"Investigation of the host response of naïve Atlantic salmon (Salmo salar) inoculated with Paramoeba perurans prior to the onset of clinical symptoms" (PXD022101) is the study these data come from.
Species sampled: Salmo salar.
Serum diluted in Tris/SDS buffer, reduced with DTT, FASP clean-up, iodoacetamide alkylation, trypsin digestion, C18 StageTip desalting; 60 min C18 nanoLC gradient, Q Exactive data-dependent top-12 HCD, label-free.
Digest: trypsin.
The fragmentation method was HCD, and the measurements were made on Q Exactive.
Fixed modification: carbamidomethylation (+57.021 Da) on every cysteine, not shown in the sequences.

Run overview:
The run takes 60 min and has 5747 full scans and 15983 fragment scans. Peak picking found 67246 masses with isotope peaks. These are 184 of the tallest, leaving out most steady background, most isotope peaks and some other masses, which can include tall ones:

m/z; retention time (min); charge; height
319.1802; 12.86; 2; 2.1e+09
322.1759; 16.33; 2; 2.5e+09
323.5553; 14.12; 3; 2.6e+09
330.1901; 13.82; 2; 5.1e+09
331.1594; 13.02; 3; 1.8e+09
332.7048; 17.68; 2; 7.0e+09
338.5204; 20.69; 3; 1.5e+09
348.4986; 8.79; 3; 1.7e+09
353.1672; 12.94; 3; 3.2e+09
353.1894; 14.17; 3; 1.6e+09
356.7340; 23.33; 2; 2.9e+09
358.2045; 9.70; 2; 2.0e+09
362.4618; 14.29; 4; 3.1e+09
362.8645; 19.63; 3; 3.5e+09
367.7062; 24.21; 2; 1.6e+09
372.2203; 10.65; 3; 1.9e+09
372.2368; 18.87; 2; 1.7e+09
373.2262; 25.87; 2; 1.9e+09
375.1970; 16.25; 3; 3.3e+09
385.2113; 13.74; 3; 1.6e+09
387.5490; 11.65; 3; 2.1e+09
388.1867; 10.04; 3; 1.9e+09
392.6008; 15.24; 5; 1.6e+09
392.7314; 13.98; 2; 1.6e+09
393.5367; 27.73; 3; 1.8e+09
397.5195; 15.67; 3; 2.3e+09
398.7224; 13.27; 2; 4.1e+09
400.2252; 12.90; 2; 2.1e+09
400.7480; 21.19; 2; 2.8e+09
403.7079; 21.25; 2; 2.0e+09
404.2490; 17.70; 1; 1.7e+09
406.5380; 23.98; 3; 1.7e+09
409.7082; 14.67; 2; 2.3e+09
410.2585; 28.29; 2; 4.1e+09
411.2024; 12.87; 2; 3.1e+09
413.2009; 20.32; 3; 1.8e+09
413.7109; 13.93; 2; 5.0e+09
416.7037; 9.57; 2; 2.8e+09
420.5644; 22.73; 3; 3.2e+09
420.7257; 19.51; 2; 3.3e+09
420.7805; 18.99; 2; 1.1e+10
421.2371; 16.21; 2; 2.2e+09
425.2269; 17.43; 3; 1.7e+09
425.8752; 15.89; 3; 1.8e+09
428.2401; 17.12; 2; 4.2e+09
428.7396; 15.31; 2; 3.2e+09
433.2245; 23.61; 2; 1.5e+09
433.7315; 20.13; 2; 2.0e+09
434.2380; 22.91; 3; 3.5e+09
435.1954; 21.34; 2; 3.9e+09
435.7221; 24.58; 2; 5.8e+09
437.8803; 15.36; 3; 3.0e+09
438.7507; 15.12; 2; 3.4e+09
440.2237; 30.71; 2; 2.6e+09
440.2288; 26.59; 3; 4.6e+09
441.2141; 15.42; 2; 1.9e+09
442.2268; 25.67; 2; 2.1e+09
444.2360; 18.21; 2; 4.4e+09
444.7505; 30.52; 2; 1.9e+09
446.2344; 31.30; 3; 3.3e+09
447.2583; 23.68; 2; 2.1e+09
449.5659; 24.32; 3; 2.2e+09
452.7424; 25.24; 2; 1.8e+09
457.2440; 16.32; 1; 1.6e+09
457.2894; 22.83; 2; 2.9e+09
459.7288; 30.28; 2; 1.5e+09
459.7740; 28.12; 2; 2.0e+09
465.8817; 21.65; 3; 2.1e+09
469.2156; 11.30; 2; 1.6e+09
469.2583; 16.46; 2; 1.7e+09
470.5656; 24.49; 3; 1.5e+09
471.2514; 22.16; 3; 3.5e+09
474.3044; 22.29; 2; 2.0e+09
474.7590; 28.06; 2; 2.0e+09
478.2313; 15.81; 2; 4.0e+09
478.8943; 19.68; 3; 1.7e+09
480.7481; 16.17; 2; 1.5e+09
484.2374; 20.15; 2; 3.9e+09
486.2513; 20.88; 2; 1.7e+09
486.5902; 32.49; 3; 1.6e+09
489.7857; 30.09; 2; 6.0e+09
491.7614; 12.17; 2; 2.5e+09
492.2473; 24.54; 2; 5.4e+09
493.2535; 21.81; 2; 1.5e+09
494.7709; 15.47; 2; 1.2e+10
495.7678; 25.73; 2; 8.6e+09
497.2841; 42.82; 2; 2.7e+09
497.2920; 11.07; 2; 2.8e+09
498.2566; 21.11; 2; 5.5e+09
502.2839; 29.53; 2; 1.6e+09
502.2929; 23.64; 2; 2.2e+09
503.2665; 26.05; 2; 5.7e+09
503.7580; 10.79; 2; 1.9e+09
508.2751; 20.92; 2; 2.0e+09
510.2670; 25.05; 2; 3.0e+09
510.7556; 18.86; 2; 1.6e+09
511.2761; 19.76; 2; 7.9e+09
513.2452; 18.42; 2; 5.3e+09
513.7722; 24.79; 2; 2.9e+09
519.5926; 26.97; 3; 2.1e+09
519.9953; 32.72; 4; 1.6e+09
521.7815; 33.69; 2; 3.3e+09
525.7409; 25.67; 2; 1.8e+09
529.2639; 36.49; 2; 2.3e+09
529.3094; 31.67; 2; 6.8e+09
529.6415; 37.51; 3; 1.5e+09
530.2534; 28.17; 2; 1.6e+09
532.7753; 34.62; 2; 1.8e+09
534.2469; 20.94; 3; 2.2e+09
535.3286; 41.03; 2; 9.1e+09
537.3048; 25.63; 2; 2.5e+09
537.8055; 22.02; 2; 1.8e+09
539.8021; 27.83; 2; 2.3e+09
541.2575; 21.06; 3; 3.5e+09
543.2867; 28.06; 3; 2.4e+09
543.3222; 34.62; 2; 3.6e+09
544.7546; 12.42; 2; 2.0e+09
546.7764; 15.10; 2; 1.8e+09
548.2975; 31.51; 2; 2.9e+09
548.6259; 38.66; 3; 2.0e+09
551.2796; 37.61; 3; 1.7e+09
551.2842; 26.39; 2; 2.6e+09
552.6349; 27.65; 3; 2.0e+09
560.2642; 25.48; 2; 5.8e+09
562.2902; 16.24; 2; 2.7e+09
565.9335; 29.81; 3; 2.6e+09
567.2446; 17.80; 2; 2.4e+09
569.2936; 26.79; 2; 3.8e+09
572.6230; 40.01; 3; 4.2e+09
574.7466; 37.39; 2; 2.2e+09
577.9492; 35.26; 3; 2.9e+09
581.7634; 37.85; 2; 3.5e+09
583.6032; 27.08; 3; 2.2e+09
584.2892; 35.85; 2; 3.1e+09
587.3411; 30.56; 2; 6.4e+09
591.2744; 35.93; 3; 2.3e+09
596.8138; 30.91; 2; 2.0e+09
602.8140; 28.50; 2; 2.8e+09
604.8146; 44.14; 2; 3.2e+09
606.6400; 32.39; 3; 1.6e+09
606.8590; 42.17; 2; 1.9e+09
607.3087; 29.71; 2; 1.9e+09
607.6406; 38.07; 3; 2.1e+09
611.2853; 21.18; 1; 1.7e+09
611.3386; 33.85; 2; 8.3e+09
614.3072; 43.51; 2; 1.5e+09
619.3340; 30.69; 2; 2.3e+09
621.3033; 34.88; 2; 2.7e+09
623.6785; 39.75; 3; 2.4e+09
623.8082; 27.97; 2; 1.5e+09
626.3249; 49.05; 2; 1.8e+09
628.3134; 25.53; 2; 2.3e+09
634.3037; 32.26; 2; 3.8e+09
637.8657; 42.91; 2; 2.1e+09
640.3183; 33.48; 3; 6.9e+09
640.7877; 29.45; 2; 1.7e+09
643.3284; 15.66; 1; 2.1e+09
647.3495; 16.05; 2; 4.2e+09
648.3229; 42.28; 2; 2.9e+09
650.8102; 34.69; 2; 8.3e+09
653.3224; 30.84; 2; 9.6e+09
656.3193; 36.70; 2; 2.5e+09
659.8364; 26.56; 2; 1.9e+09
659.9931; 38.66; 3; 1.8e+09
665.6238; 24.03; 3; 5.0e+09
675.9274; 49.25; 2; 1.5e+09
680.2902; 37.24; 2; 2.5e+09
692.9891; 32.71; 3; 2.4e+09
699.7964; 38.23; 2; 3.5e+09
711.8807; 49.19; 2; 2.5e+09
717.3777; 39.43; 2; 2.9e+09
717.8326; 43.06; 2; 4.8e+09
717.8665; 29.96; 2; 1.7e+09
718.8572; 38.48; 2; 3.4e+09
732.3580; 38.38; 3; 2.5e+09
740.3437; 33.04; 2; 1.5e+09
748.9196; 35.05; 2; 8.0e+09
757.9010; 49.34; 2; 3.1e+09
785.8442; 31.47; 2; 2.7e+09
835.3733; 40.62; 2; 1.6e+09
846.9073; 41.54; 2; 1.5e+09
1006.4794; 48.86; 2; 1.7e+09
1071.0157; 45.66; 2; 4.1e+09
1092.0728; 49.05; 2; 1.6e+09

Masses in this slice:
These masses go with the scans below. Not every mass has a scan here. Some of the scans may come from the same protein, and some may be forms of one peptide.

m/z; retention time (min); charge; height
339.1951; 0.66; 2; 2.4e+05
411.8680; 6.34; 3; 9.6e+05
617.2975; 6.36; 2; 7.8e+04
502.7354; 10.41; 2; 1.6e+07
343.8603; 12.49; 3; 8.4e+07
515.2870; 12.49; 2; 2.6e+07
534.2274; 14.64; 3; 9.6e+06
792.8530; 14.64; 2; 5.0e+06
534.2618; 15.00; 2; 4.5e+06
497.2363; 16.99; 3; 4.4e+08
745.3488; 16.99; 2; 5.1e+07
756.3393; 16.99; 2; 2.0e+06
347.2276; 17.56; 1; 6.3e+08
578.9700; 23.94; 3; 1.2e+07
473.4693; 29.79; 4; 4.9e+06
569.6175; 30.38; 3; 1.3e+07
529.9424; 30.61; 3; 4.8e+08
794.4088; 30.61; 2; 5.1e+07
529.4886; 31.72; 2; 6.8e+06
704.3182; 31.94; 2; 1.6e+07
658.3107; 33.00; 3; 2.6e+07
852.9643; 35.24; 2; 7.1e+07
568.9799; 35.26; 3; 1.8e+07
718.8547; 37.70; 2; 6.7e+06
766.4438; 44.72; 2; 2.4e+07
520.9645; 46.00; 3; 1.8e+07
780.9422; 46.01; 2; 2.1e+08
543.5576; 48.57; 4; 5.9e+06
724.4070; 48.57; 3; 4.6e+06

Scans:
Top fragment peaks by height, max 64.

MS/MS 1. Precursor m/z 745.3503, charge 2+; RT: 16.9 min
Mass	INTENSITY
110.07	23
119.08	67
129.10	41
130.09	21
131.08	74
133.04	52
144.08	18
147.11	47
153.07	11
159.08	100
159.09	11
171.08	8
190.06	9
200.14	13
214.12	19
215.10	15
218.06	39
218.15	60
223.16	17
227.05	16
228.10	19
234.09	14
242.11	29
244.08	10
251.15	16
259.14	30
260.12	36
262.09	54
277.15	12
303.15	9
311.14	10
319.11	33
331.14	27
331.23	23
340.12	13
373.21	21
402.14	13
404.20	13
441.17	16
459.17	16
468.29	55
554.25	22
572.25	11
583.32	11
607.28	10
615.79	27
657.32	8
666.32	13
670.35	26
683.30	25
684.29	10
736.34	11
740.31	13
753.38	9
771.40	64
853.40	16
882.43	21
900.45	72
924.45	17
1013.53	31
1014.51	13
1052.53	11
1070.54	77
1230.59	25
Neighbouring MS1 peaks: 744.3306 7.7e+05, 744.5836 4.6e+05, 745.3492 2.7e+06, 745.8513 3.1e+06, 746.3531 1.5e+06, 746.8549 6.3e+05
Hits:
  SATCGLETSDHIAK (very strong)
Fragment matches:
- imm H, 110.07
- y1-18, 129.10
- y1-17, 130.09
- a2, 131.08
- imm C(cam), 133.04
- y1, 147.11
- b2, 159.08
- int CG-28, 190.06
- y2-18, 200.14
- int CG, 218.06
- y2, 218.15
- int HI-28, 223.16
- int TC-28, 234.09
- b3-18, 242.11
- int TC-18, 244.08
- int HI, 251.15
- b3, 260.12
- int TC, 262.09
- int TCG, 319.11
- int CGL, 331.14
- y3, 331.23
- int SDH, 340.12
- b4-18, 402.14
- int TSDH, 441.17
- b5-18, 459.17
- y4, 468.29
- b6-18, 572.25
- y5, 583.32
- y11-17^2, 607.28
- y11^2, 615.79
- y12-18^2, 657.32
- y12^2, 666.32
- y6, 670.35
- y7-18, 753.38
- y7, 771.40
- y8-18, 882.43
- y8, 900.45
- y9, 1013.53
- y10-18, 1052.53
- y10, 1070.54

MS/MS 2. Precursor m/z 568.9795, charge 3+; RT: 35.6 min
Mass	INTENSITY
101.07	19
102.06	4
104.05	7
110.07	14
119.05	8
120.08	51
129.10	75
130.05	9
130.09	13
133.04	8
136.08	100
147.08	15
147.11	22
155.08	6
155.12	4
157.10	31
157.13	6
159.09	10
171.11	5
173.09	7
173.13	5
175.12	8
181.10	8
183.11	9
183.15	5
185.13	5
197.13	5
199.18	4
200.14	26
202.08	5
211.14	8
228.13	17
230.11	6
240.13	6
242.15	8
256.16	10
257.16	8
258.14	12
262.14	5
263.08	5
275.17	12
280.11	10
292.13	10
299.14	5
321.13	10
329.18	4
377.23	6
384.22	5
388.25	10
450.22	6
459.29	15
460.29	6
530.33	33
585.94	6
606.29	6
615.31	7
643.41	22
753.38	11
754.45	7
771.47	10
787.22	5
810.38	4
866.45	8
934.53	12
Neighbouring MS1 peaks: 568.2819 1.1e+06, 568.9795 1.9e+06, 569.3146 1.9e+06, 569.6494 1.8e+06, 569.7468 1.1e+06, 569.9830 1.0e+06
Hits:
  GVATQSNIYQIAALQK (very strong)
Fragment matches:
- imm Q, 101.07
- a2, 129.10
- y1-17, 130.09
- imm Y, 136.08
- y1, 147.11
- int AT-18, 155.08
- b2, 157.10
- int IA-28, 157.13
- int VA, 171.11
- int AT, 173.09
- int IA, 185.13
- a3, 200.14
- int SN, 202.08
- b3, 228.13
- int TQ, 230.11
- int QI, 242.15
- int IAA, 256.16
- y2-18, 257.16
- y2-17, 258.14
- y2, 275.17
- int YQ, 292.13
- b4, 329.18
- int QIAA, 384.22
- y3, 388.25
- y4, 459.29
- y5, 530.33
- y6, 643.41
- y7, 771.47
- y8, 934.53

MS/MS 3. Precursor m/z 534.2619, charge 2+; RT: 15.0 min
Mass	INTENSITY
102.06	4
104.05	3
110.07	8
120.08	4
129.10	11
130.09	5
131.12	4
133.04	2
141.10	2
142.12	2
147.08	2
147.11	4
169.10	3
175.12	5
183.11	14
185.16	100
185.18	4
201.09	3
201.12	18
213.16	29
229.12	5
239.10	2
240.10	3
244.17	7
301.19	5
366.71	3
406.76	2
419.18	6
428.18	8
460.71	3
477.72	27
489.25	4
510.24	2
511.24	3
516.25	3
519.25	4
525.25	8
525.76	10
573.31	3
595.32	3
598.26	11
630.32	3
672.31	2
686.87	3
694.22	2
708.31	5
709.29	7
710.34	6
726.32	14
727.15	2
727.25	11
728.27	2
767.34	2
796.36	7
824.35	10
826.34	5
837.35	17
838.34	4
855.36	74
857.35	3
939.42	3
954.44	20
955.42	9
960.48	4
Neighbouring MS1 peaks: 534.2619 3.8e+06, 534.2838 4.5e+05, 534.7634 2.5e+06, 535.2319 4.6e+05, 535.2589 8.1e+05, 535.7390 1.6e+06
Hits: unidentified

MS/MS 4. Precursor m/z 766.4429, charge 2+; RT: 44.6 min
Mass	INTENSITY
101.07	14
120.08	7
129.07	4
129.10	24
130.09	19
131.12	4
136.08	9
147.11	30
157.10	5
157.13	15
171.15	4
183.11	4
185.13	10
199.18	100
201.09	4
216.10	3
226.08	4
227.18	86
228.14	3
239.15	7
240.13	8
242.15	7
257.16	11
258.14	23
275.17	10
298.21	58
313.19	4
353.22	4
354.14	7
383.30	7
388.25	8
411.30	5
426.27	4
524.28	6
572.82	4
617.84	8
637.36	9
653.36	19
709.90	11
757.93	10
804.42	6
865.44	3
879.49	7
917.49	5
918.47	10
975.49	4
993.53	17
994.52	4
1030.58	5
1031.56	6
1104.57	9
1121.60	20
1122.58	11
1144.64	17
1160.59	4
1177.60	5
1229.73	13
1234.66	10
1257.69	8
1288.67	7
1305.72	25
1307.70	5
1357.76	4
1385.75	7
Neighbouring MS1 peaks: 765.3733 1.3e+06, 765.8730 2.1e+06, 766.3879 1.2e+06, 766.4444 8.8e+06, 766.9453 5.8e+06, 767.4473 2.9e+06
Hits:
  IIAIQNEILNLQK plus a sodium ion in place of a proton (+21.982 Da), site not determined (strong)
Fragment matches:
- imm Q, 101.07
- y1-18, 129.10
- y1-17, 130.09
- y1, 147.11
- int IA-28, 157.13
- int IA, 185.13
- a2, 199.18
- b2, 227.18
- int LN, 228.14
- int IQ, 242.15
- y2-18, 257.16
- y2-17, 258.14
- y2, 275.17
- b3, 298.21
- int AIQ, 313.19
- a4, 383.30
- y3, 388.25
- b4, 411.30
- int IAIQ, 426.27
- y10^2, 617.84
- y11^2, 653.36
- y12^2, 709.90
- prec-17^2, 757.93
- b7, 804.42
- y7, 879.49
- b8, 917.49
- y8, 993.53
- b9, 1030.58
- y9-17, 1104.57
- y9, 1121.60
- b10, 1144.64
- y10, 1234.66
- y11-17, 1288.67
- y11, 1305.72

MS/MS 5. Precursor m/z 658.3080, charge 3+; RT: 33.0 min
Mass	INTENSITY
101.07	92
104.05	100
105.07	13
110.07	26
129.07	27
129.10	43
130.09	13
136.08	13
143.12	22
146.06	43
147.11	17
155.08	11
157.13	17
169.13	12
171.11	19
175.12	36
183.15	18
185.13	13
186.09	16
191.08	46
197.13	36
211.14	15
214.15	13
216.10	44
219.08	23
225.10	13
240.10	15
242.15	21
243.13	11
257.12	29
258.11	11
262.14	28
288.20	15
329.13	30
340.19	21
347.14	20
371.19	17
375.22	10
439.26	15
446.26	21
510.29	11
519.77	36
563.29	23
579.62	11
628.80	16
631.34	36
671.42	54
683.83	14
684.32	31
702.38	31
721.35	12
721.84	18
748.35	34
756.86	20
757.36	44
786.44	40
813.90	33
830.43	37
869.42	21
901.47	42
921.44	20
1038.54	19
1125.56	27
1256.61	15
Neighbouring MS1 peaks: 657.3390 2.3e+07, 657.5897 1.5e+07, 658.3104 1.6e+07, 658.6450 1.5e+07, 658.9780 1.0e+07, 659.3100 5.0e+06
Hits:
  MSQLEQMSHDN(+0.98)GNLVLR (very strong)
Fragment matches:
- imm Q, 101.07
- imm M, 104.05
- imm H, 110.07
- y1, 175.12
- a2, 191.08
- int QL-28, 214.15
- int SQ, 216.10
- b2, 219.08
- int SH, 225.10
- int EQ-18, 240.10
- int QL, 242.15
- int LE, 243.13
- int EQ, 258.11
- y2, 288.20
- b3-18, 329.13
- b3, 347.14
- int QLE, 371.19
- y9^2, 519.77
- y10^2, 563.29
- y11^2, 628.80
- y6, 671.42
- y12-18^2, 683.83
- y12-17^2, 684.32
- y13-18^2, 748.35
- y13^2, 757.36
- y7, 786.44
- y14^2, 813.90
- y15-17^2, 869.42
- y8, 901.47
- y16^2, 921.44
- y9, 1038.54
- y10, 1125.56
- y11, 1256.61

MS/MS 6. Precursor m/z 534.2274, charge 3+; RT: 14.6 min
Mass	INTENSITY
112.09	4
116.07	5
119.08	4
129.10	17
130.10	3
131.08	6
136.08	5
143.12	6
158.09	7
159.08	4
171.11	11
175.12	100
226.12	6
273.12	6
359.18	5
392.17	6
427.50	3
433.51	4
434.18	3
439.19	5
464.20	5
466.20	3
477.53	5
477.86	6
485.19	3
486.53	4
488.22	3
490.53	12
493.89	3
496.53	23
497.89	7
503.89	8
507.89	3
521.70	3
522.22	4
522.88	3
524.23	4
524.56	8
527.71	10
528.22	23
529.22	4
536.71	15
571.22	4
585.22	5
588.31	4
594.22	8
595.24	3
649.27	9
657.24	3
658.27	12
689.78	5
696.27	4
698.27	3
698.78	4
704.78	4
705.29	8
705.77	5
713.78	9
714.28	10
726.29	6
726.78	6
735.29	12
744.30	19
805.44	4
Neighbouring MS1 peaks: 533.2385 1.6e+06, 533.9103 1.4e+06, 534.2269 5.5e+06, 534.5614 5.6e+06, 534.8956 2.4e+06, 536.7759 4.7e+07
Hits:
  LGDKDAQCSGLQDR and a calcium ion in place of two protons (+37.947 Da), position not fixed by the fragments (weak)
Fragment matches:
- imm R-17, 112.09
- a2, 143.12
- y1-17, 158.09
- b2, 171.11
- y1, 175.12
- y2-17, 273.12
- y11^3, 439.19
- y12^3, 477.53
- y12^3 iso1, 477.86
- y13^3, 496.53
- prec-18^3, 528.22
- y10-18^2, 585.22
- y5, 588.31
- y10^2, 594.22
- y11-18^2, 649.27
- y11^2, 658.27
- b13-18^2, 704.78
- b13^2, 713.78
- b13^2 iso1, 714.28
- y13-18^2, 735.29
- y13^2, 744.30

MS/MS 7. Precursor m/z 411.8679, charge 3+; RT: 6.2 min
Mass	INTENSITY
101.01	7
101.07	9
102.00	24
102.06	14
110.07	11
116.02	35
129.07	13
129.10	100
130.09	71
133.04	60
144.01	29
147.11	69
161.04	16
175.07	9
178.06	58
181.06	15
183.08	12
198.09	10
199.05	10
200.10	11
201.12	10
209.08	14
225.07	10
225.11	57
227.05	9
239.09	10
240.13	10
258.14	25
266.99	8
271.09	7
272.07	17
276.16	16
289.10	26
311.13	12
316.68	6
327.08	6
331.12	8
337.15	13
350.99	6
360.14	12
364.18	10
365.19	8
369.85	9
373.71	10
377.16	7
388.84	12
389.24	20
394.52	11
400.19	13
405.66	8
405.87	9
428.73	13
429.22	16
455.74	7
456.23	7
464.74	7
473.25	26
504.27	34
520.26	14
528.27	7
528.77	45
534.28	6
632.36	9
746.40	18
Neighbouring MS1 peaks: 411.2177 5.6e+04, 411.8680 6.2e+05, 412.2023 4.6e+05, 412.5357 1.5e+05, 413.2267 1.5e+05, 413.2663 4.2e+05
Hits:
  CQAQNKDLEK (very strong)
Fragment matches:
- imm Q, 101.07
- imm E, 102.06
- y1-18, 129.10
- y1-17, 130.09
- a1, 133.04
- y1, 147.11
- int QA, 200.10
- y2-18, 258.14
- b2-18, 271.09
- b2-17, 272.07
- y2, 276.16
- b2, 289.10
- y5^2, 316.68
- b3, 360.14
- y6-17^2, 365.19
- y6^2, 373.71
- y3, 389.24
- prec-18^3, 405.87
- y7-18^2, 428.73
- y7-17^2, 429.22
- y8-17^2, 464.74
- y8^2, 473.25
- y4, 504.27
- y9-18^2, 528.27
- y9-17^2, 528.77
- y5, 632.36
- y6, 746.40

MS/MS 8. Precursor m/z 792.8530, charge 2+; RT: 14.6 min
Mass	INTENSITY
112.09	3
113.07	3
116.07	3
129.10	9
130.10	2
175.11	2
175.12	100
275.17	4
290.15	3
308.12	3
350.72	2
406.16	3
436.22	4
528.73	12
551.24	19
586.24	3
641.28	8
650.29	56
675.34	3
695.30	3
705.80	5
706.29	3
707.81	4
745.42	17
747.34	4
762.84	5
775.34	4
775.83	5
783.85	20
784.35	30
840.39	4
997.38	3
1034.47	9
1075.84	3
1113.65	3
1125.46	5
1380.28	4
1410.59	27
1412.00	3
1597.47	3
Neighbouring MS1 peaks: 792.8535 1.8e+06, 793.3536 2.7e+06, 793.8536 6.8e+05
Hits:
  LGDKDAQCSGLQDR, carrying a sodium ion in place of a proton (+21.982 Da) at an undetermined site (strong)
Fragment matches:
- imm R-17, 112.09
- y1, 175.12
- y2, 290.15
- b3, 308.12
- b4, 436.22
- b5, 551.24
- y6, 675.34
- b13^2, 705.80
- y12^2, 707.81
- prec-18^2, 783.85
- prec-17^2, 784.35
- b9, 997.38
- y9, 1034.47
- b13, 1410.59

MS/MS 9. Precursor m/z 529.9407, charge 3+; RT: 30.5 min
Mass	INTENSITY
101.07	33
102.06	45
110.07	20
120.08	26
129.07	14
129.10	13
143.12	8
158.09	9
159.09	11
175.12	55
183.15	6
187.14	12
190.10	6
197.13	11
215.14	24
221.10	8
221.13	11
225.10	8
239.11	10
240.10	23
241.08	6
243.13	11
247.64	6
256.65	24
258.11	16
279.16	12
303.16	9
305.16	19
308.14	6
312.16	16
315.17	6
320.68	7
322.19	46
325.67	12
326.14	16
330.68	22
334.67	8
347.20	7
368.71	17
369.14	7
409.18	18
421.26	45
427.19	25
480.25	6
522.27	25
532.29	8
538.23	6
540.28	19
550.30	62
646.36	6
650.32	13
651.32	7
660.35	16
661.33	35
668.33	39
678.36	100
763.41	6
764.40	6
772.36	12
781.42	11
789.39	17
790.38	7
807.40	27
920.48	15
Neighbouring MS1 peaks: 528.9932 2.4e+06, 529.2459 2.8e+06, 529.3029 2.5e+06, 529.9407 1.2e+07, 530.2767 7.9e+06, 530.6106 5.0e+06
Hits:
  TSHTIQLEQEVFR (very strong)
Fragment matches:
- imm Q, 101.07
- imm E, 102.06
- imm H, 110.07
- imm F, 120.08
- y1-17, 158.09
- y1, 175.12
- int TI-28, 187.14
- int TI-18, 197.13
- int TI, 215.14
- int HT-18, 221.10
- int SH, 225.10
- int HT, 239.11
- int EQ-18, 240.10
- int LE, 243.13
- int EQ, 258.11
- y2-17, 305.16
- b3-18, 308.14
- y2, 322.19
- b6-18^2, 325.67
- b3, 326.14
- y5-18^2, 330.68
- b6^2, 334.67
- b4-18, 409.18
- y3, 421.26
- b4, 427.19
- b5-18, 522.27
- y4-18, 532.29
- b5, 540.28
- y4, 550.30
- b6-18, 650.32
- b6-17, 651.32
- y5-18, 660.35
- y5-17, 661.33
- b6, 668.33
- y5, 678.36
- b7-18, 763.41
- b7-17, 764.40
- b7, 781.42
- y6-18, 789.39
- y6-17, 790.38
- y6, 807.40
- y7, 920.48

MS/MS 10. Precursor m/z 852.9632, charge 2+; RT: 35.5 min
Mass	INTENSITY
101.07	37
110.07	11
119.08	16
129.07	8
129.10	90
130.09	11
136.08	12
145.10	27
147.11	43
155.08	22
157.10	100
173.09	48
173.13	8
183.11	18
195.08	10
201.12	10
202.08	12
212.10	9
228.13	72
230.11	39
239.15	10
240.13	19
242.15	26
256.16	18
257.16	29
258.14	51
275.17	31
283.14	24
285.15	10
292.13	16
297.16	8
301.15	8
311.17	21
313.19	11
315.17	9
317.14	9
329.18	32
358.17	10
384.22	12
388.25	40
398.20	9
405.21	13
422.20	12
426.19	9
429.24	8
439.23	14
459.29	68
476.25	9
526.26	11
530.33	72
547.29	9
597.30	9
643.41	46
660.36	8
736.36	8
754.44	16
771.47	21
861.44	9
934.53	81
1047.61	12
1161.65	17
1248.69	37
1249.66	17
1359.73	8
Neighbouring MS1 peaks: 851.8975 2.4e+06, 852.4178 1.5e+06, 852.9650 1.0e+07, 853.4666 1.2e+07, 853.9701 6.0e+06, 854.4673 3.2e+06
The same neutral mass as scan 2, at another charge and at about the same time. The peaks in common include scan 2's y1, y2, y3, y4, y5, y6, y7 and y8.
Hits:
  GVATQSNIYQIAALQK (very strong)
Fragment matches:
- imm Q, 101.07
- a2, 129.10
- y1-17, 130.09
- imm Y, 136.08
- int AT-28, 145.10
- y1, 147.11
- int AT-18, 155.08
- b2, 157.10
- int AT, 173.09
- int SN, 202.08
- int TQ-18, 212.10
- b3, 228.13
- int TQ, 230.11
- int QI, 242.15
- int IAA, 256.16
- y2-18, 257.16
- y2-17, 258.14
- y2, 275.17
- int ATQ-18, 283.14
- int YQ, 292.13
- int SNI-18, 297.16
- int ATQ, 301.15
- b4-18, 311.17
- int QIA, 313.19
- int SNI, 315.17
- int TQS, 317.14
- b4, 329.18
- int QIAA, 384.22
- y3, 388.25
- int IYQ, 405.21
- b5-18, 439.23
- y4, 459.29
- int YQIA, 476.25
- b6-18, 526.26
- y5, 530.33
- y6, 643.41
- y7-17, 754.44
- y7, 771.47
- y8, 934.53
- y9, 1047.61
- y10, 1161.65
- y11, 1248.69
- y12-17, 1359.73

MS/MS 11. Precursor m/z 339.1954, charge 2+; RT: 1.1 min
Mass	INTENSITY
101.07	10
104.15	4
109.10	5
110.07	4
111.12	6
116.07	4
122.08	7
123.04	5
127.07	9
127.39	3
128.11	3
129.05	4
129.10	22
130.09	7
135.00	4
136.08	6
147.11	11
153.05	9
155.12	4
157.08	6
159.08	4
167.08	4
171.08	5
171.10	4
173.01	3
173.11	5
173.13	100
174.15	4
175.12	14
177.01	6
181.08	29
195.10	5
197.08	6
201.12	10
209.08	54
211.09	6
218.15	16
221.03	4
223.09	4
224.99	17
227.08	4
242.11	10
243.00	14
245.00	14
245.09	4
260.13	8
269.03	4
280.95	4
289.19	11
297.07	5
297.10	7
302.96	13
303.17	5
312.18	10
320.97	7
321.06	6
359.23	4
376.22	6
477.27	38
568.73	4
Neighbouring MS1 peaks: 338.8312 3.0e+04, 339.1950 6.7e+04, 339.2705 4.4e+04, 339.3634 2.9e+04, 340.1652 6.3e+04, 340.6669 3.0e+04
Hits:
  TVTSAAK (very strong)
Fragment matches:
- y1-18, 129.10
- y1-17, 130.09
- y1, 147.11
- a2, 173.13
- b2, 201.12
- y2, 218.15
- int TSA-18, 242.11
- int TSA, 260.13
- y3, 289.19
- y4, 376.22
- y5, 477.27

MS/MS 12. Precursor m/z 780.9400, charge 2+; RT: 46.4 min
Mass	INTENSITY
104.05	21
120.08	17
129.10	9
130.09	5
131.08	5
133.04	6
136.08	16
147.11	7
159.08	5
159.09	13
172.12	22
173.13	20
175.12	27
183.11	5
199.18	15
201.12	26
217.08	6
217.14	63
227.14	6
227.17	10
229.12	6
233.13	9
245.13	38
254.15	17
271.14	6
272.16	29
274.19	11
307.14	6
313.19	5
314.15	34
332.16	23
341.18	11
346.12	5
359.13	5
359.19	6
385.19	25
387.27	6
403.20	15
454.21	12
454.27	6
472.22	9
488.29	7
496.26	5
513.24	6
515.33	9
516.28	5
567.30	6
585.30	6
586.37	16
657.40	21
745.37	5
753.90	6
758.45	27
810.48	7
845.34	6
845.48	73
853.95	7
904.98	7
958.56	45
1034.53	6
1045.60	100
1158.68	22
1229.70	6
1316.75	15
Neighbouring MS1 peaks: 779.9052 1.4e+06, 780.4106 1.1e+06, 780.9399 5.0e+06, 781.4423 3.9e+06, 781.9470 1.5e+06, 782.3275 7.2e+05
Hits:
  MLSALSLSTAAQIVR (very strong)
Fragment matches:
- imm M, 104.05
- int SA-28, 131.08
- int SA, 159.08
- int LS-28, 173.13
- y1, 175.12
- int LS-18, 183.11
- int LS, 201.12
- a2, 217.14
- b2, 245.13
- int LSA-18, 254.15
- int LSA, 272.16
- y2, 274.19
- b3-18, 314.15
- b3, 332.16
- int SALS, 359.19
- b4-18, 385.19
- y3, 387.27
- b4, 403.20
- a5, 488.29
- y4, 515.33
- b5, 516.28
- b6-18, 585.30
- y5, 586.37
- y6, 657.40
- y7, 758.45
- y8, 845.48
- y9, 958.56
- y10, 1045.60
- y11, 1158.68
- y13, 1316.75

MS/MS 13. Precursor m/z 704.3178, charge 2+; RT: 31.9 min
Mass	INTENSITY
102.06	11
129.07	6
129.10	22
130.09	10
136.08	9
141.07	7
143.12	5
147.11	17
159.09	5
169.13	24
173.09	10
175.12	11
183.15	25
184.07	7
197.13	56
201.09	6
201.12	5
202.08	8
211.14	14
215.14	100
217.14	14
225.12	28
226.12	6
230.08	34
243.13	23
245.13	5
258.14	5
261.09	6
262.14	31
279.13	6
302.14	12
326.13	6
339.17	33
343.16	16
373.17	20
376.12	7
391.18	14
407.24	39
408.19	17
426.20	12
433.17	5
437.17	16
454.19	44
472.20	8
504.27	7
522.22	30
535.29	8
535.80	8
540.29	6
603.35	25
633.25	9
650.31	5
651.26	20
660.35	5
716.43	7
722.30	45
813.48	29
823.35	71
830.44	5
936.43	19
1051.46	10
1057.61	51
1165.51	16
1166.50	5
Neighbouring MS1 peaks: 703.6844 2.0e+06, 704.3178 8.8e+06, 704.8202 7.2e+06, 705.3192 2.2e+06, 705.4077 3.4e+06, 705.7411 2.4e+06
Hits:
  ELNDLTAEMEDK (very strong)
Fragment matches:
- a1, 102.06
- y1-18, 129.10
- y1-17, 130.09
- y1, 147.11
- int TA, 173.09
- int AE, 201.09
- int ND-28, 202.08
- a2, 215.14
- b2-18, 225.12
- int ND, 230.08
- b2, 243.13
- int EM, 261.09
- y2, 262.14
- int TAE, 302.14
- b3-18, 339.17
- int LND, 343.16
- y3-18, 373.17
- int MED, 376.12
- y3, 391.18
- int TAEM, 433.17
- b4-18, 454.19
- b4, 472.20
- y4, 522.22
- y5-18, 633.25
- y5, 651.26
- y6, 722.30
- y7, 823.35
- y8, 936.43
- y9, 1051.46
- y10, 1165.51

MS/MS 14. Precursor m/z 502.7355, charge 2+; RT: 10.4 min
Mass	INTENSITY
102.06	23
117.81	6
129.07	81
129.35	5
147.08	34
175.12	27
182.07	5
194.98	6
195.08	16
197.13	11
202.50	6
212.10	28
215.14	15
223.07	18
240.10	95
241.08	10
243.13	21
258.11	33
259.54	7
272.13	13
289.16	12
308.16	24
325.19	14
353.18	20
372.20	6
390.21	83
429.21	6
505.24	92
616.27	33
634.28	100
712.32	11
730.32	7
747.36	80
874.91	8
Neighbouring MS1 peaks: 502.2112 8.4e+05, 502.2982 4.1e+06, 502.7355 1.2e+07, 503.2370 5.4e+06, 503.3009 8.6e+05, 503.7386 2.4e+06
Hits:
  EQLEDTNR (very strong)
Fragment matches:
- a1, 102.06
- y1, 175.12
- int LE-28, 215.14
- b2-18, 240.10
- b2-17, 241.08
- int LE, 243.13
- b2, 258.11
- y2-17, 272.13
- y2, 289.16
- b3-18, 353.18
- y3-18, 372.20
- y3, 390.21
- y7-18^2, 429.21
- y4, 505.24
- y5-18, 616.27
- y5, 634.28
- y6, 747.36

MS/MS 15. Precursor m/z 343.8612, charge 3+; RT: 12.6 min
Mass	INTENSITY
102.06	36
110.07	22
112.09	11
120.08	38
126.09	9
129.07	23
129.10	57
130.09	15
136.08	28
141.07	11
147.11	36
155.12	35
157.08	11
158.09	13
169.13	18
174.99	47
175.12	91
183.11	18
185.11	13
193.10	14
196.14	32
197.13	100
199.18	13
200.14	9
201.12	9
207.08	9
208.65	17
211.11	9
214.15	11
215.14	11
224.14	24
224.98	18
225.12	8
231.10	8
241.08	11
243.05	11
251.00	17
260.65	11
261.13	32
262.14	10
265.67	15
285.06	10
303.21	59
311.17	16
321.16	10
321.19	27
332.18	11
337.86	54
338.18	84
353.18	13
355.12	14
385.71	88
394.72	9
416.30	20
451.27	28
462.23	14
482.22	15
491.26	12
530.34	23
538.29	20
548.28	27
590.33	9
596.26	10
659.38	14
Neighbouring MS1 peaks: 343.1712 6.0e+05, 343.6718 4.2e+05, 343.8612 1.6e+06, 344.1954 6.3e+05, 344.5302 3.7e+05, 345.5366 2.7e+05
Hits:
  QLEENIKR (very strong)
Fragment matches:
- imm E, 102.06
- imm R-17, 112.09
- y1-17, 158.09
- y1, 175.12
- y3-17^2, 200.14
- y3^2, 208.65
- a2, 214.15
- b2-18, 224.14
- b2-17, 225.12
- y4^2, 265.67
- y2, 303.21
- y5-18^2, 321.19
- prec-18^3, 337.86
- prec-17^3, 338.18
- b3-18, 353.18
- y6-18^2, 385.71
- y6^2, 394.72
- y3, 416.30
- b4-18, 482.22
- y4, 530.34
- b5-18, 596.26
- y5, 659.38

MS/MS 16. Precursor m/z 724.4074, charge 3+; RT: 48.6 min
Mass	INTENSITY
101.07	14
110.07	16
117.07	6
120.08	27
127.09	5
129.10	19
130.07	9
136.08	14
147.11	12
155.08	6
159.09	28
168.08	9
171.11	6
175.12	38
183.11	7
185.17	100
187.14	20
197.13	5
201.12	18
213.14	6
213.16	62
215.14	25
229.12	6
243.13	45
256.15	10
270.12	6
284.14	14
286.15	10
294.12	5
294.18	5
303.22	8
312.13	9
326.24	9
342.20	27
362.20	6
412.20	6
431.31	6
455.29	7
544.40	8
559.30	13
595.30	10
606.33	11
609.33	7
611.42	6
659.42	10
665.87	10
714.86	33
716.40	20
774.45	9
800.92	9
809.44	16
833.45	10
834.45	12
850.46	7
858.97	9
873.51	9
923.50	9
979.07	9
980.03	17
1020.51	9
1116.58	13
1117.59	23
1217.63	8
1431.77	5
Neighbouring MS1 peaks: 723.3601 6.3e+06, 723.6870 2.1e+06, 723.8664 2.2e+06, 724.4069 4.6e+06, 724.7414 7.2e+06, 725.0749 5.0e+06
Hits:
  LVLEVWTLTNEVDDLKKR (very strong)
Fragment matches:
- imm W, 159.09
- y1, 175.12
- a2, 185.17
- int TL-28, 187.14
- int TL-18, 197.13
- int EV-28, 201.12
- b2, 213.16
- int TL, 215.14
- int EV, 229.12
- int LE, 243.13
- int VW, 286.15
- y2, 303.22
- b3, 326.24
- int VLE, 342.20
- y3, 431.31
- b4, 455.29
- y4, 544.40
- y10^2, 609.33
- y5, 659.42
- y11^2, 665.87
- y12^2, 716.40
- y6, 774.45
- y13-17^2, 800.92
- y13^2, 809.44
- y14-17^2, 850.46
- y14^2, 858.97
- y7, 873.51
- y15^2, 923.50
- y16^2, 980.03
- y12, 1431.77

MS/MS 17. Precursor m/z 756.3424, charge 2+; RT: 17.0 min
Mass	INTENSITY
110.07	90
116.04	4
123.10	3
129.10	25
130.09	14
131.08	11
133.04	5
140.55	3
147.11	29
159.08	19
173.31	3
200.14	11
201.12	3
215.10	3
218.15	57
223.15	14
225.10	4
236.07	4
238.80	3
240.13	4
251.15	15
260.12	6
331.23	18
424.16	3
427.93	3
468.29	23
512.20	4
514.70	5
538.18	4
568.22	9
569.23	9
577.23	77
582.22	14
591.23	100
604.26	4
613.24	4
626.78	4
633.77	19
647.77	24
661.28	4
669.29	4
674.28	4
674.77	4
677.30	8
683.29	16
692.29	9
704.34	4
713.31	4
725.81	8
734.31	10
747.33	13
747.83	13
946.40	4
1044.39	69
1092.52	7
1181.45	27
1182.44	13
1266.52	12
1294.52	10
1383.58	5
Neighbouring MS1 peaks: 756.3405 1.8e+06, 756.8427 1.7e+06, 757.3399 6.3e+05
Compared with scan 1, this peptide measures about 21.98 Da heavier. Shared peaks include that scan's b2, b3, y1, y2, y3 and y4. Moved by the same mass, divided by the ion's charge: scan 1's y10 to 1092.52, y11^2 to 626.78, y12^2 to 677.30.
Hits:
  SATCGLETSDHIAK + a sodium ion in place of a proton (+21.982 Da) (site open) (strong)
Fragment matches:
- imm H, 110.07
- y1-18, 129.10
- y1-17, 130.09
- a2, 131.08
- imm C(cam), 133.04
- y1, 147.11
- b2, 159.08
- y2-18, 200.14
- y2-17, 201.12
- y2, 218.15
- int HI-28, 223.15
- int HI, 251.15
- b3, 260.12
- y3, 331.23
- y4, 468.29
- b11-18^2, 582.22
- b11^2, 591.23
- y11^2, 626.78
- b12^2, 647.77
- b13-18^2, 674.28
- y12^2, 677.30
- b13^2, 683.29
- prec-18^2, 747.33
- prec-17^2, 747.83
- b10, 1044.39
- y10, 1092.52
- b11, 1181.45
- b12, 1294.52

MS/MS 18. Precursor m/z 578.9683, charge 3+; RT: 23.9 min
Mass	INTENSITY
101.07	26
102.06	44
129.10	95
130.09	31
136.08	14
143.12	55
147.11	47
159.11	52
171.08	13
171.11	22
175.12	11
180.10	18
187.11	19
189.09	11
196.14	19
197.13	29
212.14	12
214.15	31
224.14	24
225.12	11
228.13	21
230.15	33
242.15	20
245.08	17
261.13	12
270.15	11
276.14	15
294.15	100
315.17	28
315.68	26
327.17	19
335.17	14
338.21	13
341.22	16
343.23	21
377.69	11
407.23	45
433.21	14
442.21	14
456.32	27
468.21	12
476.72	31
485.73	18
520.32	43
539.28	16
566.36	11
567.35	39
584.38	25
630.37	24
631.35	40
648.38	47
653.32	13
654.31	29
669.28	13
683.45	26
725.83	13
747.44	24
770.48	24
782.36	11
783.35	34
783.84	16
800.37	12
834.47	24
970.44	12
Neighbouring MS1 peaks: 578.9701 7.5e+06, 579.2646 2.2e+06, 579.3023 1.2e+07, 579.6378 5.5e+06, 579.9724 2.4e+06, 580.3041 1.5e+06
Hits:
  QLKGEDETSVQLIM(+15.99)K (very strong)
Fragment matches:
- a1, 101.07
- imm E, 102.06
- y1-18, 129.10
- y1-17, 130.09
- y1, 147.11
- int SV-28, 159.11
- int TS-18, 171.08
- int SV, 187.11
- int TS, 189.09
- a2, 214.15
- b2-18, 224.14
- b2-17, 225.12
- int VQ, 228.13
- y2-64, 230.15
- b2, 242.15
- int ED, 245.08
- int IM(+15.99), 261.13
- b5-17^2, 270.15
- y2-18, 276.14
- y2, 294.15
- int KGE, 315.17
- b6-18^2, 327.17
- int VQL, 341.22
- y3-64, 343.23
- y3, 407.23
- b8-18^2, 442.21
- y4-64, 456.32
- b9-18^2, 485.73
- y4, 520.32
- b5-17, 539.28
- y5-64, 584.38
- y5-17, 631.35
- y5, 648.38
- b6-18, 653.32
- b6-17, 654.31
- y6-64, 683.45
- y6, 747.44
- y7-64, 770.48
- b7-18, 782.36
- b7-17, 783.35
- b7, 800.37
- y7, 834.47
- b9-18, 970.44

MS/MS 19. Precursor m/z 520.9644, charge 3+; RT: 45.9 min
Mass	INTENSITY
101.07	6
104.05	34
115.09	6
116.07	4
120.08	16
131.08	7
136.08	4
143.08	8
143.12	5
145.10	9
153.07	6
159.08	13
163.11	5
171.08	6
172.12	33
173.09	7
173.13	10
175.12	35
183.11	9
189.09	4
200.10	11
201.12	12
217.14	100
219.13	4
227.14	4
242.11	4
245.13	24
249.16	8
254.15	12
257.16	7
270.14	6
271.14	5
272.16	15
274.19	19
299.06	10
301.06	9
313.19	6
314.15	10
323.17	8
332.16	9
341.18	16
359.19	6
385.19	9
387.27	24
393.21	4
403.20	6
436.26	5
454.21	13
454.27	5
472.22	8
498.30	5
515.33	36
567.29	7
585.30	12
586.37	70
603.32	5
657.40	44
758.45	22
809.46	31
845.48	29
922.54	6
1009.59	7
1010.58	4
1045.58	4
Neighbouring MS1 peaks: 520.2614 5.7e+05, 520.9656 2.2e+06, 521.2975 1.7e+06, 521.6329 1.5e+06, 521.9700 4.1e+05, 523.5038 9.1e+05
The same neutral mass as scan 12, in a different charge state and at about the same time. The peaks in common include scan 12's y1, y2, y3, y4, y5, y6, y7 and y8.
Hits:
  MLSALSLSTAAQIVR (very strong)
Fragment matches:
- imm Q, 101.07
- imm M, 104.05
- int AA-28, 115.09
- int SA-28, 131.08
- int AA, 143.08
- int TA-28, 145.10
- int SA, 159.08
- int ST-18, 171.08
- int TA, 173.09
- int LS-28, 173.13
- y1, 175.12
- int LS-18, 183.11
- int ST, 189.09
- int AQ, 200.10
- int LS, 201.12
- a2, 217.14
- b2, 245.13
- int LSA-18, 254.15
- y2-17, 257.16
- int AAQ, 271.14
- int LSA, 272.16
- y2, 274.19
- int AQI, 313.19
- b3-18, 314.15
- b3, 332.16
- int SALS, 359.19
- b4-18, 385.19
- y3, 387.27
- b4, 403.20
- y4-17, 498.30
- y4, 515.33
- b6-18, 585.30
- y5, 586.37
- b6, 603.32
- y6, 657.40
- y7, 758.45
- y8, 845.48

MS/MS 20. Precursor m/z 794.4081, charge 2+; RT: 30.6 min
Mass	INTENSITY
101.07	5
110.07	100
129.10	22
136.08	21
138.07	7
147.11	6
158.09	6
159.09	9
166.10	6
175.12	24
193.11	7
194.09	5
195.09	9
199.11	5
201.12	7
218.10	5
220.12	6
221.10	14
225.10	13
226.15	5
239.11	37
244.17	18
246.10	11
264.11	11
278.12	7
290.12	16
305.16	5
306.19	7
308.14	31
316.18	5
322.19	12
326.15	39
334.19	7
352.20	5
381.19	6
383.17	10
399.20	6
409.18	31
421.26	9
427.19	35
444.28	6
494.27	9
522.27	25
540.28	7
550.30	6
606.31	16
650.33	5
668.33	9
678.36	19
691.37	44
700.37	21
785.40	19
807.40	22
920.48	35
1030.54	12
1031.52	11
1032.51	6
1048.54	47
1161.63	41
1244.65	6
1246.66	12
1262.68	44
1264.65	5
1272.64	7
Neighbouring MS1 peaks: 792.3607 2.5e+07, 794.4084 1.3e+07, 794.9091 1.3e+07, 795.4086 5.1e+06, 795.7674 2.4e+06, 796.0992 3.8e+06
Same neutral mass as scan 9, in a different charge state and at about the same time. Shared peaks include that scan's b6, y1, y2, y3, y4, y5, y6 and y7.
Hits:
  TSHTIQLEQEVFR (very strong)
Fragment matches:
- imm Q, 101.07
- imm H, 110.07
- y1-17, 158.09
- y1, 175.12
- int HT-18, 221.10
- int SH, 225.10
- int HT, 239.11
- y2-17, 305.16
- b3-18, 308.14
- y2, 322.19
- b3, 326.15
- int HTI-18, 334.19
- int HTI, 352.20
- a4, 399.20
- b4-18, 409.18
- y3, 421.26
- b4, 427.19
- b5-18, 522.27
- b5, 540.28
- y4, 550.30
- b6-18, 650.33
- b6, 668.33
- y5, 678.36
- y11-18^2, 691.37
- y11^2, 700.37
- prec-18^2, 785.40
- y6, 807.40
- y7, 920.48
- y8-18, 1030.54
- y8-17, 1031.52
- y8, 1048.54
- y9, 1161.63
- y10-18, 1244.65
- y10, 1262.68

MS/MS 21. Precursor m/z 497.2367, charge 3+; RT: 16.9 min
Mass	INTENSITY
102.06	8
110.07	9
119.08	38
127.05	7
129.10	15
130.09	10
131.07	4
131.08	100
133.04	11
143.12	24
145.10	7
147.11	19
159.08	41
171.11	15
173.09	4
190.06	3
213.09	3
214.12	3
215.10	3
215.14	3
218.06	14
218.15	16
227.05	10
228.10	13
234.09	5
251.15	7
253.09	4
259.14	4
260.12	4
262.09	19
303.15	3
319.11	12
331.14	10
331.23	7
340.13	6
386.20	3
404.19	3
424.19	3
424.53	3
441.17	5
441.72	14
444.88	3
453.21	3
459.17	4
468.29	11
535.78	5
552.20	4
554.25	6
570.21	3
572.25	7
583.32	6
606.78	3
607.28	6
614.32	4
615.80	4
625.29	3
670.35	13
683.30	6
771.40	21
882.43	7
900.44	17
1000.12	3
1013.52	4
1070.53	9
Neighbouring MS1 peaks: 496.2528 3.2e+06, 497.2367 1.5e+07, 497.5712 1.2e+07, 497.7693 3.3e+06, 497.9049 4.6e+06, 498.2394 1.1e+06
Same neutral mass as scan 1, in a different charge state and at about the same time. The peaks in common include that scan's y4, y5, y6, y7, y8, y9, y10 and y11^2.
Hits:
  SATCGLETSDHIAK (very strong)
Fragment matches:
- imm E, 102.06
- imm H, 110.07
- y1-18, 129.10
- y1-17, 130.09
- a2, 131.08
- imm C(cam), 133.04
- int GL-28, 143.12
- int AT-28, 145.10
- y1, 147.11
- b2, 159.08
- int GL, 171.11
- int AT, 173.09
- int CG-28, 190.06
- int CG, 218.06
- y2, 218.15
- int TC-28, 234.09
- int HI, 251.15
- int DH, 253.09
- b3, 260.12
- int TC, 262.09
- int TCG, 319.11
- int CGL, 331.14
- y3, 331.23
- int SDH, 340.13
- y7^2, 386.20
- int TSDH, 441.17
- y8-18^2, 441.72
- int SDHI, 453.21
- b5-18, 459.17
- y4, 468.29
- y10^2, 535.78
- b6-18, 572.25
- y5, 583.32
- y11-18^2, 606.78
- y11-17^2, 607.28
- y11^2, 615.80
- y6, 670.35
- y7, 771.40
- y8-18, 882.43
- y8, 900.44
- y9, 1013.52
- y10, 1070.53

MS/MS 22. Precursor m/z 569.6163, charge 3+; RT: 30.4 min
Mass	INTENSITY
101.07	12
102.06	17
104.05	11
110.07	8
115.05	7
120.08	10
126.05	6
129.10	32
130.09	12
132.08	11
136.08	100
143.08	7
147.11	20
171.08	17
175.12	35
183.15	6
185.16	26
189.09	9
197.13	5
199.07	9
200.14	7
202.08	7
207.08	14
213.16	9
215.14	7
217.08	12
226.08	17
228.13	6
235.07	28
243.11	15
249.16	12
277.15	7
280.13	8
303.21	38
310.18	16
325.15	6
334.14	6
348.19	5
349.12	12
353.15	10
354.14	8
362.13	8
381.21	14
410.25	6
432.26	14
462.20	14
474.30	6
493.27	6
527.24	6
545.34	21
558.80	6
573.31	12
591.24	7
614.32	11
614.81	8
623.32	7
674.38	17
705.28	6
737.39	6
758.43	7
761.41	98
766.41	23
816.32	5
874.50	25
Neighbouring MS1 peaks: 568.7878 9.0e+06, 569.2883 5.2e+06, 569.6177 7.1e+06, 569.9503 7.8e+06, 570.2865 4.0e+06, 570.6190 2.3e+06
Hits:
  M(+15.99)SNLENQISEIEKR (very strong)
Fragment matches:
- imm Q, 101.07
- imm E, 102.06
- imm M, 104.05
- b2-64, 171.08
- y1, 175.12
- int SE-28, 189.09
- int SE-18, 199.07
- int NL-28, 200.14
- int SN, 202.08
- a2, 207.08
- int SE, 217.08
- int NL, 228.13
- b2, 235.07
- int NQ, 243.11
- y2, 303.21
- b3, 349.12
- y6^2, 381.21
- y3, 432.26
- b4, 462.20
- y8-17^2, 493.27
- b5-64, 527.24
- y4, 545.34
- y9^2, 558.80
- b5, 591.24
- y10-18^2, 614.32
- y10-17^2, 614.81
- y10^2, 623.32
- y5, 674.38
- b6, 705.28
- y6, 761.41
- b7-17, 816.32
- y7, 874.50

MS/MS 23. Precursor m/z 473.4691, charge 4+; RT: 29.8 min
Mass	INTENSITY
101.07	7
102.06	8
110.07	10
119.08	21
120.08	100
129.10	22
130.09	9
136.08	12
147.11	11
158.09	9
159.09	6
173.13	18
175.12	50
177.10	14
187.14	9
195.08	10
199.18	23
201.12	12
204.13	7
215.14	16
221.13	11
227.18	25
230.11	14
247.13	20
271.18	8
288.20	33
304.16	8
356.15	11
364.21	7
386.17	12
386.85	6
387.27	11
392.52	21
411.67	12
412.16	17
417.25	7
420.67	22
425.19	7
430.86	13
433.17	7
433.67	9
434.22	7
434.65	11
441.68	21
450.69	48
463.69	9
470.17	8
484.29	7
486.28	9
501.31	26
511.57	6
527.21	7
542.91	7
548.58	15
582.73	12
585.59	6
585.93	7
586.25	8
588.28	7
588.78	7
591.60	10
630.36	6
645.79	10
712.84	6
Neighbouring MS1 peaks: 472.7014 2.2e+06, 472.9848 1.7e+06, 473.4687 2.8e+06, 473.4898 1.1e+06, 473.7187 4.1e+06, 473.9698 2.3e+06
Hits:
  TQELEDNAPQPENVLR with a potassium ion in place of a proton (+37.956 Da) (unlocalised) (strong)
Fragment matches:
- imm Q, 101.07
- imm E, 102.06
- y1-17, 158.09
- y1, 175.12
- b2, 230.11
- y2-17, 271.18
- y2, 288.20
- y6^2, 364.21
- y3, 387.27
- y4-17, 484.29
- y4, 501.31
- y11^2, 645.79

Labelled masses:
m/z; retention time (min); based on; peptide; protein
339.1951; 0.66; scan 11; TVTSAAK; Leucine-rich repeat-containing protein DDB_G0290503 isoform X1 (A0ABM3CUI0)
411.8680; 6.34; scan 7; CQAQNKDLEK; Leucine-rich repeat-containing protein DDB_G0290503 isoform X1 (A0ABM3CUI0)
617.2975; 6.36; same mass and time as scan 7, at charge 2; CQAQNKDLEK; Leucine-rich repeat-containing protein DDB_G0290503 isoform X1 (A0ABM3CUI0)
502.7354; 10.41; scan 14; EQLEDTNR; Leucine-rich repeat-containing protein DDB_G0290503 isoform X1 (A0ABM3CUI0)
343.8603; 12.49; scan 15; QLEENIKR; Leucine-rich repeat-containing protein DDB_G0290503 isoform X1 (A0ABM3CUI0)
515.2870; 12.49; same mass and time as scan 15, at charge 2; QLEENIKR; Leucine-rich repeat-containing protein DDB_G0290503 isoform X1 (A0ABM3CUI0)
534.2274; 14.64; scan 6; LGDKDAQCSGLQDR + a calcium ion in place of two protons (+37.947 Da) (site open) (only a guess); Leucine-rich repeat-containing protein DDB_G0290503 isoform X1 (A0ABM3CUI0), if the peptide is right
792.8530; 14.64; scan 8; LGDKDAQCSGLQDR with a sodium ion in place of a proton (+21.982 Da) (unlocalised); Leucine-rich repeat-containing protein DDB_G0290503 isoform X1 (A0ABM3CUI0)
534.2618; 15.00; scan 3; unassigned; -
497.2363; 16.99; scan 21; SATCGLETSDHIAK; Leucine-rich repeat-containing protein DDB_G0290503 isoform X1 (A0ABM3CUI0)
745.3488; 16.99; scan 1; SATCGLETSDHIAK; Leucine-rich repeat-containing protein DDB_G0290503 isoform X1 (A0ABM3CUI0)
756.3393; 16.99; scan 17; SATCGLETSDHIAK + a sodium ion in place of a proton (+21.982 Da) (site open); Leucine-rich repeat-containing protein DDB_G0290503 isoform X1 (A0ABM3CUI0)
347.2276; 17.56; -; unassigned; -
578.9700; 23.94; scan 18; QLKGEDETSVQLIM(+15.99)K; Leucine-rich repeat-containing protein DDB_G0290503 isoform X1 (A0ABM3CUI0)
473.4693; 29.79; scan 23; TQELEDNAPQPENVLR, carrying a potassium ion in place of a proton (+37.956 Da) at an undetermined site; Leucine-rich repeat-containing protein DDB_G0290503 isoform X1 (A0ABM3CUI0)
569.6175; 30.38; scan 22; M(+15.99)SNLENQISEIEKR; Leucine-rich repeat-containing protein DDB_G0290503 isoform X1 (A0ABM3CUI0)
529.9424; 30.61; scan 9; TSHTIQLEQEVFR; Leucine-rich repeat-containing protein DDB_G0290503 isoform X1 (A0ABM3CUI0)
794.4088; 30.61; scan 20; TSHTIQLEQEVFR; Leucine-rich repeat-containing protein DDB_G0290503 isoform X1 (A0ABM3CUI0)
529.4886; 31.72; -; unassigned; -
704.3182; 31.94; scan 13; ELNDLTAEMEDK; Leucine-rich repeat-containing protein DDB_G0290503 isoform X1 (A0ABM3CUI0)
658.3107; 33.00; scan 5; MSQLEQMSHDN(+0.98)GNLVLR; Leucine-rich repeat-containing protein DDB_G0290503 isoform X1 (A0ABM3CUI0)
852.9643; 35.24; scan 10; GVATQSNIYQIAALQK; Leucine-rich repeat-containing protein DDB_G0290503 isoform X1 (A0ABM3CUI0)
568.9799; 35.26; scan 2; GVATQSNIYQIAALQK; Leucine-rich repeat-containing protein DDB_G0290503 isoform X1 (A0ABM3CUI0)
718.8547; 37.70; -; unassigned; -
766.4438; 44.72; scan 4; IIAIQNEILNLQK plus a sodium ion in place of a proton (+21.982 Da), site not determined; Leucine-rich repeat-containing protein DDB_G0290503 isoform X1 (A0ABM3CUI0)
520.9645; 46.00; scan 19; MLSALSLSTAAQIVR; Leucine-rich repeat-containing protein DDB_G0290503 isoform X1 (A0ABM3CUI0)
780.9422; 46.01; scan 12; MLSALSLSTAAQIVR; Leucine-rich repeat-containing protein DDB_G0290503 isoform X1 (A0ABM3CUI0)
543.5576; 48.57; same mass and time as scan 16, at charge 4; LVLEVWTLTNEVDDLKKR; Leucine-rich repeat-containing protein DDB_G0290503 isoform X1 (A0ABM3CUI0)
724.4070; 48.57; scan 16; LVLEVWTLTNEVDDLKKR; Leucine-rich repeat-containing protein DDB_G0290503 isoform X1 (A0ABM3CUI0)

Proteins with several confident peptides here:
- Scans 1, 2, 4, 5, 7, 8, 9, 10, 11, 12, 13, 14, 15, 16, 17, 18, 19, 20, 21, 22 and 23: 16 peptides of Leucine-rich repeat-containing protein DDB_G0290503 isoform X1 (LOC106569441, A0ABM3CUI0). These scans cover residues 90-97, 103-115, 127-140, 149-165, 380-394, 560-587, 611-625, 650-663, 689-696, 753-762, 764-777, 802-826 and 845-873 of its 2322 residues. Scan 6 may belong here too.